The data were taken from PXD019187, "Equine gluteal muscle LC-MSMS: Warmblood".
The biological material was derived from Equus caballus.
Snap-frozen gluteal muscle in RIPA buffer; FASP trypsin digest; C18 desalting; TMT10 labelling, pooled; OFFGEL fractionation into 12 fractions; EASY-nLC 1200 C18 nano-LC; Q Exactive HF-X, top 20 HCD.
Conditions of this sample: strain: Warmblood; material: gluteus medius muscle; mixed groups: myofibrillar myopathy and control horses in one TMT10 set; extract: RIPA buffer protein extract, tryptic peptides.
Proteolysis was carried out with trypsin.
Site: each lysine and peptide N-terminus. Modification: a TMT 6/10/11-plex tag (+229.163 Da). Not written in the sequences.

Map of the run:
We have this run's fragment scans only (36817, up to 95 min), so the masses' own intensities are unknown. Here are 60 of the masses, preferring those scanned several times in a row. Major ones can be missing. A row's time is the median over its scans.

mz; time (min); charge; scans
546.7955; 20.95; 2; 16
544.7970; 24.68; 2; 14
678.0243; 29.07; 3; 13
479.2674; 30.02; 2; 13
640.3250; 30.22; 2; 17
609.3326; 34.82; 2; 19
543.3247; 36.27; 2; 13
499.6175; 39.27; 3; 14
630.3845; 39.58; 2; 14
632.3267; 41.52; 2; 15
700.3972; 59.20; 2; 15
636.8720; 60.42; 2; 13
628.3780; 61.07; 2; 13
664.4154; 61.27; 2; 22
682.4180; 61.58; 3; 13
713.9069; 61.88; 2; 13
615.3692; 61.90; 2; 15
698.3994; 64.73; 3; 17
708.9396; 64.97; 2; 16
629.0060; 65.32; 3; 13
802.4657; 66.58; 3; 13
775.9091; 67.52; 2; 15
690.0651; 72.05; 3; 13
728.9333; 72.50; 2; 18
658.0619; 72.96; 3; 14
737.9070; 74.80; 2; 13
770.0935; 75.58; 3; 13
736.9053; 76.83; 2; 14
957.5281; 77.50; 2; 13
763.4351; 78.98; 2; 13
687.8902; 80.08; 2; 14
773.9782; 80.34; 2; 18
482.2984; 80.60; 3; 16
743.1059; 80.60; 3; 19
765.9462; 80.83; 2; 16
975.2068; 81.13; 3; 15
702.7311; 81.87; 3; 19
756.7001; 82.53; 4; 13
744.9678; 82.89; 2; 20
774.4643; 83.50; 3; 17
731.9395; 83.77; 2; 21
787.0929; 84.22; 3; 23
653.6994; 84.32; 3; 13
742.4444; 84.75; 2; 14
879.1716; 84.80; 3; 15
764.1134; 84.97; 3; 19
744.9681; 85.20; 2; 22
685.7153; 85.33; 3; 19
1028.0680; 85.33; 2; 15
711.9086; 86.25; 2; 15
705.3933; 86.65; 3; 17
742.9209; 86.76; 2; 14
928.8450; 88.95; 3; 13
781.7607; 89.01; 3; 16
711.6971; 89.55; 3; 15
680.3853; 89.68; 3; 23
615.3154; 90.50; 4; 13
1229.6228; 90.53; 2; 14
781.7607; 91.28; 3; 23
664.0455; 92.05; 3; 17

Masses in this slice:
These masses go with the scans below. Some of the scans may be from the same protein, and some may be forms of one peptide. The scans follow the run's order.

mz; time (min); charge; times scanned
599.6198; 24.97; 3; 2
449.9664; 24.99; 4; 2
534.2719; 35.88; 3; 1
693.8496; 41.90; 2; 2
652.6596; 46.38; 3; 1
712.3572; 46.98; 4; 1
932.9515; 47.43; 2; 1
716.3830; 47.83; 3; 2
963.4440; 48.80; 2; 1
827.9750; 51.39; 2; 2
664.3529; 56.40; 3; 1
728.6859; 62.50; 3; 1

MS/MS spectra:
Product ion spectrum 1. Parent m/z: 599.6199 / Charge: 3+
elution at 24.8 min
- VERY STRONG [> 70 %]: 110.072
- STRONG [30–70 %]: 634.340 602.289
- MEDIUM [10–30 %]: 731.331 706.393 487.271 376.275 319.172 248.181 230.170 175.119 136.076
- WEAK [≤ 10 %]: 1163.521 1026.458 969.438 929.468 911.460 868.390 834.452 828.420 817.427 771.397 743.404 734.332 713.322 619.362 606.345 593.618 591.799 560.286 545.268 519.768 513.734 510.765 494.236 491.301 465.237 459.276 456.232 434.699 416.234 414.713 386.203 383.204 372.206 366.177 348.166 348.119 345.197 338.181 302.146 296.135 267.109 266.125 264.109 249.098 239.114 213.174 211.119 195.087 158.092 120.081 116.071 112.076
Assignment: DAAFHGTHEGPEGSR
Probability: 99%
From: Immunoglobulin-like and fibronectin type III domain-containing protein 1 (A0A3Q2HDI2)
Peak assignments: imm H (110.072), imm F (120.081), y1-NH3+ (158.092), y1+ (175.119), internal HG (195.087), internal TH-CO (211.119), cleaved tag (230.170), internal TH (239.114), internal HE-H2O (249.098), internal HE (267.109), internal HGT (296.135), y3-NH3+ (302.146), y3+ (319.172), b1+ (345.197), b5++ (386.203), b6++ (414.713), b2+ (416.234), y8++ (434.699), b7-H2O++ (456.232), a3+ (459.276), b7++ (465.237), b3+ (487.271), y10++ (513.734), y5+ (545.268), p-H2O+++ (593.618), y6+ (602.289), a4+ (606.345), b4+ (634.340), y7-H2O+ (713.322), y7+ (731.331), a5+ (743.404), b5+ (771.397), b6+ (828.420), y8+ (868.390), b7-H2O+ (911.460), b7+ (929.468), y9+ (969.438), y10+ (1026.458), y11+ (1163.521)

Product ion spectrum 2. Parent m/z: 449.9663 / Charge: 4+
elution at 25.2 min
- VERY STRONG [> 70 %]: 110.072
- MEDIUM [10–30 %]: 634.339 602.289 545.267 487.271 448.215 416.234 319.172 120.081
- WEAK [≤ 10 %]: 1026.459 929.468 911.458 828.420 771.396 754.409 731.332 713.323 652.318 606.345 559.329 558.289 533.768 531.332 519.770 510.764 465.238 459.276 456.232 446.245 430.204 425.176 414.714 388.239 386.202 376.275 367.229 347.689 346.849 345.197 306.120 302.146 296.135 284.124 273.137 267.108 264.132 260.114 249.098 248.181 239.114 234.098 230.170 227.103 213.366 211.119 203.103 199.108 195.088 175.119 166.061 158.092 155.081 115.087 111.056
Same neutral mass as scan 1, in a different charge state and at about the same time. Recurring here: that scan's b7+, b7++, y1+, y3+, y5+, y6+, y7+ and y10+.
Assignment: DAAFHGTHEGPEGSR
Probability: 99%
From: Immunoglobulin-like and fibronectin type III domain-containing protein 1 (A0A3Q2HDI2)
Peak assignments: imm H (110.072), imm F (120.081), internal GP (155.081), y1-NH3+ (158.092), y1+ (175.119), internal HG (195.088), internal PE-CO (199.108), internal TH-CO (211.119), internal PE (227.103), cleaved tag (230.170), internal TH (239.114), internal HE-H2O (249.098), y5-H2O++ (264.132), internal HE (267.108), y5++ (273.137), internal EGP (284.124), internal HGT (296.135), y3-NH3+ (302.146), y3+ (319.172), b1+ (345.197), b5++ (386.202), a2+ (388.239), b6++ (414.714), b2+ (416.234), internal GTHE (425.176), y4-H2O+ (430.204), y4+ (448.215), b7-H2O++ (456.232), a3+ (459.276), b7++ (465.238), b3+ (487.271), b8++ (533.768), y5+ (545.267), y6+ (602.289), a4+ (606.345), b4+ (634.339), y7-H2O+ (713.323), y7+ (731.332), b5+ (771.396), b6+ (828.420), b7-H2O+ (911.458), b7+ (929.468), y10+ (1026.459)

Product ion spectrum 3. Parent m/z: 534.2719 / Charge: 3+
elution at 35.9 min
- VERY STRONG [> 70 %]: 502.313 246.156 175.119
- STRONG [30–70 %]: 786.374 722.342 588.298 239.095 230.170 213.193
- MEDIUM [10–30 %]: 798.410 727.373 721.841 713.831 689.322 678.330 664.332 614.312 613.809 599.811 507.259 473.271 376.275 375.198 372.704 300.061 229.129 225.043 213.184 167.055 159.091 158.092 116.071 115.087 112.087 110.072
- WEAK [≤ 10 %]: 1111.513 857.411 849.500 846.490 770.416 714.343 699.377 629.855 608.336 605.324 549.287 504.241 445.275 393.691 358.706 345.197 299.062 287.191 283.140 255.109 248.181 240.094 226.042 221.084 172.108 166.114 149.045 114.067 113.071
Assignment: GWDRAPGQEEAR
Probability: 99%
From: Immunoglobulin-like and fibronectin type III domain-containing protein 1 (A0A3Q2HDI2)
Peak assignments: imm R-NH3 (112.087), y1-NH3+ (158.092), imm W (159.091), y1+ (175.119), y2-NH3+ (229.129), cleaved tag (230.170), y2+ (246.156), internal PGQ (283.140), b1+ (287.191), b4++ (372.704), y3+ (375.198), y7++ (393.691), a2+ (445.275), b2+ (473.271), y4+ (504.241), y9++ (507.259), b8++ (549.287), b3+ (588.298), b9++ (613.809), b9++ 13C (614.312), b10++ (678.330), y6+ (689.322), b4-NH3+ (727.373), y7+ (786.374), b5-NH3+ (798.410), y8+ (857.411), y10-NH3+ (1111.513)

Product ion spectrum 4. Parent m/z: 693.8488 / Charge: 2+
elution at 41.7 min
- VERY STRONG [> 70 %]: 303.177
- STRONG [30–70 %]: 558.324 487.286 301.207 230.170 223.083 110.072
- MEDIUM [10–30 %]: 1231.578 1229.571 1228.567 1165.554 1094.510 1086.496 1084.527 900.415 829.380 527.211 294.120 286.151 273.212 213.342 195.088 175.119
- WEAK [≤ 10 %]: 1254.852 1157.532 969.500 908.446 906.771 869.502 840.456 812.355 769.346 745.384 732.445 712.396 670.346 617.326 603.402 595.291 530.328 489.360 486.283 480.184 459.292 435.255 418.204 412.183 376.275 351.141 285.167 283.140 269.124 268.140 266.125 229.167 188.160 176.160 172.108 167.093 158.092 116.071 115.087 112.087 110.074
Assignment: AWAPGQEDQR
Probability: 99%
From: Immunoglobulin-like and fibronectin type III domain-containing protein 1 (A0A3Q2HDI2)
Peak assignments: imm R-NH3 (112.087), y1-NH3+ (158.092), y1+ (175.119), cleaved tag (230.170), a1+ (273.212), internal PGQ (283.140), y2-H2O+ (285.167), y2-NH3+ (286.151), b1+ (301.207), y2+ (303.177), internal PGQE (412.183), y3+ (418.204), a2+ (459.292), b2+ (487.286), internal PGQED (527.211), a3+ (530.328), b3+ (558.324), b5+ (712.396), y7-NH3+ (812.355), y7+ (829.380), b6+ (840.456), y8+ (900.415), b7+ (969.500), b8+ (1084.527), y9+ (1086.496)

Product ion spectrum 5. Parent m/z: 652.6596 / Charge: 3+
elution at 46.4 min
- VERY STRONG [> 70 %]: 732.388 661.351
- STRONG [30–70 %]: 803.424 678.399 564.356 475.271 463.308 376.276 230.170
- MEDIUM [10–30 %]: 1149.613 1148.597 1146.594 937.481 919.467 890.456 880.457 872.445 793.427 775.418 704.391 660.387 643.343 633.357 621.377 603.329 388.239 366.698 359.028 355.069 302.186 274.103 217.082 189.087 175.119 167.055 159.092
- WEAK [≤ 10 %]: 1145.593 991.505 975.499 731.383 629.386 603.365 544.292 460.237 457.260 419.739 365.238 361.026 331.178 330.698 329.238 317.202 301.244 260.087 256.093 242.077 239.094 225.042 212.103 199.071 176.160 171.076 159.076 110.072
Assignment: SASWAASEGSDGGTSK
Probability: 99%
From: Immunoglobulin-like and fibronectin type III domain-containing protein 1 (A0A3Q2HDI2)
Peak assignments: internal AS (159.076), imm W (159.092), internal TS-H2O (171.076), internal TS (189.087), internal SE-H2O (199.071), internal SE (217.082), cleaved tag (230.170), internal GSD-H2O (242.077), internal SEG-H2O (256.093), internal GSD (260.087), internal SEG (274.103), y4-H2O++ (302.186), b1+ (317.202), y5-H2O++ (330.698), y1+ (376.276), b2+ (388.239), b3-H2O+ (457.260), y8-H2O++ (460.237), y2+ (463.308), b3+ (475.271), y3+ (564.356), y4-H2O+ (603.365), y4+ (621.377), a4+ (633.357), b4-H2O+ (643.343), y5-H2O+ (660.387), b4+ (661.351), y5+ (678.399), a5+ (704.391), b5+ (732.388), y6-H2O+ (775.418), y6+ (793.427), b6+ (803.424), b7-H2O+ (872.445), y7+ (880.457), b7+ (890.456), y8-H2O+ (919.467), y8+ (937.481)

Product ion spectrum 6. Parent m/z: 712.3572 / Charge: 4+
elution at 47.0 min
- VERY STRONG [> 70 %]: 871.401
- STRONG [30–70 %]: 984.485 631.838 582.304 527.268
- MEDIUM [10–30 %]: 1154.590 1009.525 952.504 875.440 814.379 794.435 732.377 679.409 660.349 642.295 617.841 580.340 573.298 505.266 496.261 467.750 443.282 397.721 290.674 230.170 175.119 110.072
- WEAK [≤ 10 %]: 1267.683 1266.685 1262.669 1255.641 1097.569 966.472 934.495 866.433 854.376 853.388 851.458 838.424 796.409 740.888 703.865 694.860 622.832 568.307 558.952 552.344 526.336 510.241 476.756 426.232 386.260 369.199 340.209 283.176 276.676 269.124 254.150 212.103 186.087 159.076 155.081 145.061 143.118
Assignment: GVGHVDGTGPGVGSGQTGILGTADGTGHR
Probability: 99%
From: Immunoglobulin-like and fibronectin type III domain-containing protein 1 (A0A3Q2HDI2)
Peak assignments: imm H (110.072), internal GS (145.061), internal GP (155.081), internal GT (159.076), y1+ (175.119), internal GQ (186.087), internal GPG (212.103), cleaved tag (230.170), internal PGV (254.150), b4++ (290.674), b5++ (340.209), y3+ (369.199), b2+ (386.260), b6++ (397.721), b7++ (426.232), b3+ (443.282), b8-H2O++ (467.750), b8++ (476.756), b9-H2O++ (496.261), b9++ (505.266), y5-NH3+ (510.241), y5+ (527.268), a4+ (552.344), b11-H2O++ (573.298), b4+ (580.340), b11++ (582.304), b12-H2O++ (622.832), b12++ (631.838), y6+ (642.295), b13++ (660.349), b5+ (679.409), b14-H2O++ (694.860), b14++ (703.865), b15++ (732.377), b6+ (794.435), b16++ (796.409), y8+ (814.379), b7+ (851.458), y9-H2O+ (853.388), y9-NH3+ (854.376), b18-H2O++ (866.433), y9+ (871.401), b18++ (875.440), b8-H2O+ (934.495), b8+ (952.504), y10-H2O+ (966.472), y10+ (984.485), b9+ (1009.525), y11+ (1097.569), y12+ (1154.590), y13+ (1255.641), b12+ (1262.669)

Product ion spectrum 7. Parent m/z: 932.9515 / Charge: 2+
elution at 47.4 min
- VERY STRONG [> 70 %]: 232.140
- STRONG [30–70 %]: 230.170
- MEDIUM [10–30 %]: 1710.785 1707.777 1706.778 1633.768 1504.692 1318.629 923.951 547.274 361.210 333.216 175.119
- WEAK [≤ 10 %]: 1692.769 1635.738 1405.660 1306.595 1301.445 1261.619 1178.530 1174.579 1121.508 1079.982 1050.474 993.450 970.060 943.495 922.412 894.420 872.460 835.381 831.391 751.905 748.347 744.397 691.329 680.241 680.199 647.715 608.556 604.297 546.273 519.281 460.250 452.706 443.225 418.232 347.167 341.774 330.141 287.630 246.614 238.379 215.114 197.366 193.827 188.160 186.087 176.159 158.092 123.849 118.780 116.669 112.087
Assignment: MGEGSGSSAGAGQVLDGR
Probability: 99%
From: Immunoglobulin-like and fibronectin type III domain-containing protein 1 (A0A3Q2HDI2)
Peak assignments: imm R-NH3 (112.087), y1-NH3+ (158.092), y1+ (175.119), internal GQ (186.087), y2-NH3+ (215.114), cleaved tag (230.170), y2+ (232.140), y3-NH3+ (330.141), a1+ (333.216), y3+ (347.167), b1+ (361.210), b2+ (418.232), y4-NH3+ (443.225), y4+ (460.250), a3+ (519.281), b3+ (547.274), b4+ (604.297), b5+ (691.329), y7+ (744.397), b6+ (748.347), b7+ (835.381), y9+ (872.460), a8+ (894.420), b8+ (922.412), p-H2O++ (923.951), y10+ (943.495), b9+ (993.450), b10+ (1050.474), b11+ (1121.508), y13+ (1174.579), b12+ (1178.530), y14+ (1261.619), b13+ (1306.595), y15+ (1318.629), b14+ (1405.660), y17+ (1504.692), b16+ (1633.768)

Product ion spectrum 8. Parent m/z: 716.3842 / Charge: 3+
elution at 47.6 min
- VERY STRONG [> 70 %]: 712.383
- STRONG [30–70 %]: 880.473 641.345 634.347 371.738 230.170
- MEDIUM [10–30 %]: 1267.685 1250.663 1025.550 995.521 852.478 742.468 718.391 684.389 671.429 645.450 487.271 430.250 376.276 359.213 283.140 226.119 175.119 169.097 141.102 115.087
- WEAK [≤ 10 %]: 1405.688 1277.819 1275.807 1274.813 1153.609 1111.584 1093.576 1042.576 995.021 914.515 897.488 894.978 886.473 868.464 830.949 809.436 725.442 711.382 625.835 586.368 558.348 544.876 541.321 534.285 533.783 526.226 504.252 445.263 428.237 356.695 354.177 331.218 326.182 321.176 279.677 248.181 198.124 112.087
Assignment: EAGPGAPAPQGAGDALLGGRR
Probability: 99%
From: Immunoglobulin-like and fibronectin type III domain-containing protein 1 (A0A3Q2HDI2)
Peak assignments: imm R-NH3 (112.087), internal AP-CO (141.102), internal AP (169.097), y1+ (175.119), internal PQ-CO (198.124), internal PQ (226.119), cleaved tag (230.170), y5++ (279.677), internal PQG (283.140), y2+ (331.218), internal APQG (354.177), b1+ (359.213), y7++ (371.738), y4-NH3+ (428.237), b2+ (430.250), y4+ (445.263), b3+ (487.271), internal PQGAGD (526.226), y5-NH3+ (541.321), y5+ (558.348), y13-NH3++ (625.835), y13++ (634.347), b5+ (641.345), y6+ (671.429), a6+ (684.389), b6+ (712.383), y15++ (718.391), y7-NH3+ (725.442), y7+ (742.468), b7+ (809.436), y18++ (830.949), a8+ (852.478), b8+ (880.473), y20++ (894.978), y9-NH3+ (897.488), y9+ (914.515), y11-NH3+ (1025.550), y11+ (1042.576), y12-NH3+ (1153.609), y13-NH3+ (1250.663), y13+ (1267.685), b14+ (1405.688)

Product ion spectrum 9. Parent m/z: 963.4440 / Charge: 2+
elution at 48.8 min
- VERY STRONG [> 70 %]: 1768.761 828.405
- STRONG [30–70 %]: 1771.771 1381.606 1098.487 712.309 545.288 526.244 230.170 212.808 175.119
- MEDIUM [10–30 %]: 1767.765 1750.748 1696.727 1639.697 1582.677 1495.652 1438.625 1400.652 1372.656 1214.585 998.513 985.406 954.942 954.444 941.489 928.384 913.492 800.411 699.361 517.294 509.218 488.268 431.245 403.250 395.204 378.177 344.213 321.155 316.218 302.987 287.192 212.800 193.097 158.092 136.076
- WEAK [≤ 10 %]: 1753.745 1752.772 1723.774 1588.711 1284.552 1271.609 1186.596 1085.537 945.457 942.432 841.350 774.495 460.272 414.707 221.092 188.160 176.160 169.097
Assignment: GGSGGPGEIGSEGEMGYR
Probability: 99%
From: Immunoglobulin-like and fibronectin type III domain-containing protein 1 (A0A3Q2HDI2)
Peak assignments: imm Y (136.076), y1-NH3+ (158.092), y1+ (175.119), internal GY-CO (193.097), internal GY (221.092), cleaved tag (230.170), b1+ (287.192), a2+ (316.218), y2-NH3+ (321.155), b2+ (344.213), y3-NH3+ (378.177), y3+ (395.204), a3+ (403.250), b3+ (431.245), a4+ (460.272), b4+ (488.268), y4-NH3+ (509.218), a5+ (517.294), y4+ (526.244), b5+ (545.288), b7+ (699.361), y6+ (712.309), a8+ (800.411), b8+ (828.405), y7+ (841.350), a9+ (913.492), y8+ (928.384), b9+ (941.489), p-H2O++ (954.444), p-NH3++ (954.942), y9+ (985.406), b10+ (998.513), b11+ (1085.537), y10+ (1098.487), a12+ (1186.596), b12+ (1214.585), b13+ (1271.609), y12+ (1284.552), a14+ (1372.656), y13+ (1381.606), b14+ (1400.652), y14+ (1438.625), y15+ (1495.652), y16+ (1582.677), b16+ (1588.711), y17+ (1639.697)

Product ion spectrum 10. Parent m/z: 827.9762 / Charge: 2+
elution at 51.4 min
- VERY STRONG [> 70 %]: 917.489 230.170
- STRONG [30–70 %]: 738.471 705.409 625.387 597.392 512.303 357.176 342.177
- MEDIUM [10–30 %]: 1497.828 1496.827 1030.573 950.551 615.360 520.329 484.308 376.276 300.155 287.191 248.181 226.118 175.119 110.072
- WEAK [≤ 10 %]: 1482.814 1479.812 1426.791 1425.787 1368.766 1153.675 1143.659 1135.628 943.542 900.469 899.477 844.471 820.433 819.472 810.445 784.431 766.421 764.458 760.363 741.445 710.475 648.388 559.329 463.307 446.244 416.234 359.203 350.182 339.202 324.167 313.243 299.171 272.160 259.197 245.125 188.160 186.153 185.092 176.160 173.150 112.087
Assignment: GPQILPDGQGSK
Probability: 99%
From: Immunoglobulin-like and fibronectin type III domain-containing protein 1 (A0A3Q2HDI2)
Peak assignments: internal PQ (226.118), cleaved tag (230.170), a1+ (259.197), b1+ (287.191), internal PQI (339.202), y1+ (376.276), y2+ (463.307), a3+ (484.308), b3+ (512.303), y3+ (520.329), a4+ (597.392), b4+ (625.387), y4+ (648.388), y5+ (705.409), a5+ (710.475), b5+ (738.471), p-NH3++ (819.472), y6+ (820.433), y7-H2O+ (899.477), y7-NH3+ (900.469), y7+ (917.489), b7+ (950.551), y8+ (1030.573), b9+ (1135.628), y9+ (1143.659), y11+ (1368.766)

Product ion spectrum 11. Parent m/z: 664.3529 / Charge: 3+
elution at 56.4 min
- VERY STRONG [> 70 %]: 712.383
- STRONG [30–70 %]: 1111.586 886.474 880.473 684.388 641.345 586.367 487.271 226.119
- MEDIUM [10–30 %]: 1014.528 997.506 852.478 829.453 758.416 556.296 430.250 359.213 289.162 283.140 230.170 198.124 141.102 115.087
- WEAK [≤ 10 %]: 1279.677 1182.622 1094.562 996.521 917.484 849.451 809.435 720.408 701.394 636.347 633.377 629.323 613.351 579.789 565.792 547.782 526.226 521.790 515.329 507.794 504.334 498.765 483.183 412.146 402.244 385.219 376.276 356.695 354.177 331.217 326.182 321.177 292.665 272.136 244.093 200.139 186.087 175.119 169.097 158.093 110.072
Relative to scan 8, the neutral mass is about 156.09 Da lighter. The peaks in common include that scan's b1+, b2+, b3+, b5+, b6+, b7+, b8+ and y1+. Moved by the same mass: scan 8's y4+ to 289.162 (y3+ here), y5+ to 402.244 (y4+ here), y6+ to 515.329 (y5+ here), y7+ to 586.367 (y6+ here), y9+ to 758.416 (y8+ here).
Assignment: EAGPGAPAPQGAGDALLGGR
Probability: 99%
From: Immunoglobulin-like and fibronectin type III domain-containing protein 1 (A0A3Q2HDI2)
Peak assignments: internal AP-CO (141.102), y1-NH3+ (158.093), internal AP (169.097), y1+ (175.119), internal QG (186.087), internal PQ-CO (198.124), internal PQ (226.119), cleaved tag (230.170), internal AGD (244.093), y3-NH3+ (272.136), internal PQG (283.140), y3+ (289.162), a1+ (331.217), internal APQG (354.177), b1+ (359.213), y4-NH3+ (385.219), y4+ (402.244), b2+ (430.250), b3+ (487.271), y11-H2O++ (498.765), y5+ (515.329), internal PQGAGD (526.226), y12-NH3++ (547.782), y12++ (556.296), y6+ (586.367), a5+ (613.351), b5+ (641.345), a6+ (684.388), y7+ (701.394), b6+ (712.383), y8+ (758.416), b7+ (809.435), y9+ (829.453), a8+ (852.478), b8+ (880.473), y10+ (886.474), y11-H2O+ (996.521), y11-NH3+ (997.506), y11+ (1014.528), y12-NH3+ (1094.562), y12+ (1111.586), y13+ (1182.622), y14+ (1279.677)

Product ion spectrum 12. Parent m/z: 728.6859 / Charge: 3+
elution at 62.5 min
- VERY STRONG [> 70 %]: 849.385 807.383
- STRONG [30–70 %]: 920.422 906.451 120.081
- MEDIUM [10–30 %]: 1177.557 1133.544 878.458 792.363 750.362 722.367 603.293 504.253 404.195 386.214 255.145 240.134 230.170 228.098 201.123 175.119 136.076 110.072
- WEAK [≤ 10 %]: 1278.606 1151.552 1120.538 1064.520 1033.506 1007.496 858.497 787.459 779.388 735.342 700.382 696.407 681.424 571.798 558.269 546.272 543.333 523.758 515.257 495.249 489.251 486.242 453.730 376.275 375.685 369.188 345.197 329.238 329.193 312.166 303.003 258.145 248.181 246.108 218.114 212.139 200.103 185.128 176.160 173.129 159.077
Assignment: DGSGGFGVTGSLAGGGYEGGPR
Probability: 99%
From: Immunoglobulin-like and fibronectin type III domain-containing protein 1 (A0A3Q2HDI2)
Peak assignments: imm F (120.081), imm Y (136.076), internal TG (159.077), internal VT-CO (173.129), y1+ (175.119), internal LA (185.128), internal VT (201.123), internal TGS-H2O (228.098), cleaved tag (230.170), internal GVT-H2O (240.134), internal TGS (246.108), y2-NH3+ (255.145), internal GVT (258.145), y3-NH3+ (312.166), y3+ (329.193), b1+ (345.197), y4-NH3+ (369.188), y4+ (386.214), b3+ (489.251), y5+ (515.257), b4+ (546.272), b5+ (603.293), a6+ (722.367), y7+ (735.342), b6+ (750.362), a7+ (779.388), y8+ (792.363), b7+ (807.383), y9+ (849.385), a8+ (878.458), b8+ (906.451), y10+ (920.422), b9+ (1007.496), y11+ (1033.506), b10+ (1064.520), y12+ (1120.538), b11-H2O+ (1133.544), b11+ (1151.552), y13+ (1177.557), y14+ (1278.606)

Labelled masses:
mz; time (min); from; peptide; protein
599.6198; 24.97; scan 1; DAAFHGTHEGPEGSR; Immunoglobulin-like and fibronectin type III domain-containing protein 1 (A0A3Q2HDI2)
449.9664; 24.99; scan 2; DAAFHGTHEGPEGSR; Immunoglobulin-like and fibronectin type III domain-containing protein 1 (A0A3Q2HDI2)
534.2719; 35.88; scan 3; GWDRAPGQEEAR; Immunoglobulin-like and fibronectin type III domain-containing protein 1 (A0A3Q2HDI2)
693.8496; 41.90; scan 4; AWAPGQEDQR; Immunoglobulin-like and fibronectin type III domain-containing protein 1 (A0A3Q2HDI2)
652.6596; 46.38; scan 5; SASWAASEGSDGGTSK; Immunoglobulin-like and fibronectin type III domain-containing protein 1 (A0A3Q2HDI2)
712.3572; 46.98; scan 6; GVGHVDGTGPGVGSGQTGILGTADGTGHR; Immunoglobulin-like and fibronectin type III domain-containing protein 1 (A0A3Q2HDI2)
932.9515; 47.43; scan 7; MGEGSGSSAGAGQVLDGR; Immunoglobulin-like and fibronectin type III domain-containing protein 1 (A0A3Q2HDI2)
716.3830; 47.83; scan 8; EAGPGAPAPQGAGDALLGGRR; Immunoglobulin-like and fibronectin type III domain-containing protein 1 (A0A3Q2HDI2)
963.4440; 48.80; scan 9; GGSGGPGEIGSEGEMGYR; Immunoglobulin-like and fibronectin type III domain-containing protein 1 (A0A3Q2HDI2)
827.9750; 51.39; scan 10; GPQILPDGQGSK; Immunoglobulin-like and fibronectin type III domain-containing protein 1 (A0A3Q2HDI2)
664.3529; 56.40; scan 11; EAGPGAPAPQGAGDALLGGR; Immunoglobulin-like and fibronectin type III domain-containing protein 1 (A0A3Q2HDI2)
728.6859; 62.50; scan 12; DGSGGFGVTGSLAGGGYEGGPR; Immunoglobulin-like and fibronectin type III domain-containing protein 1 (A0A3Q2HDI2)

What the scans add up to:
- Scans 1, 2, 3, 4, 5, 6, 7, 8, 9, 10, 11 and 12: 11 peptides of Immunoglobulin-like and fibronectin type III domain-containing protein 1 (A0A3Q2HDI2). These scans cover residues 1302-1341, 1350-1365, 1374-1402, 1412-1423, 1498-1536, 1558-1567 and 1592-1618 of its 2645 residues.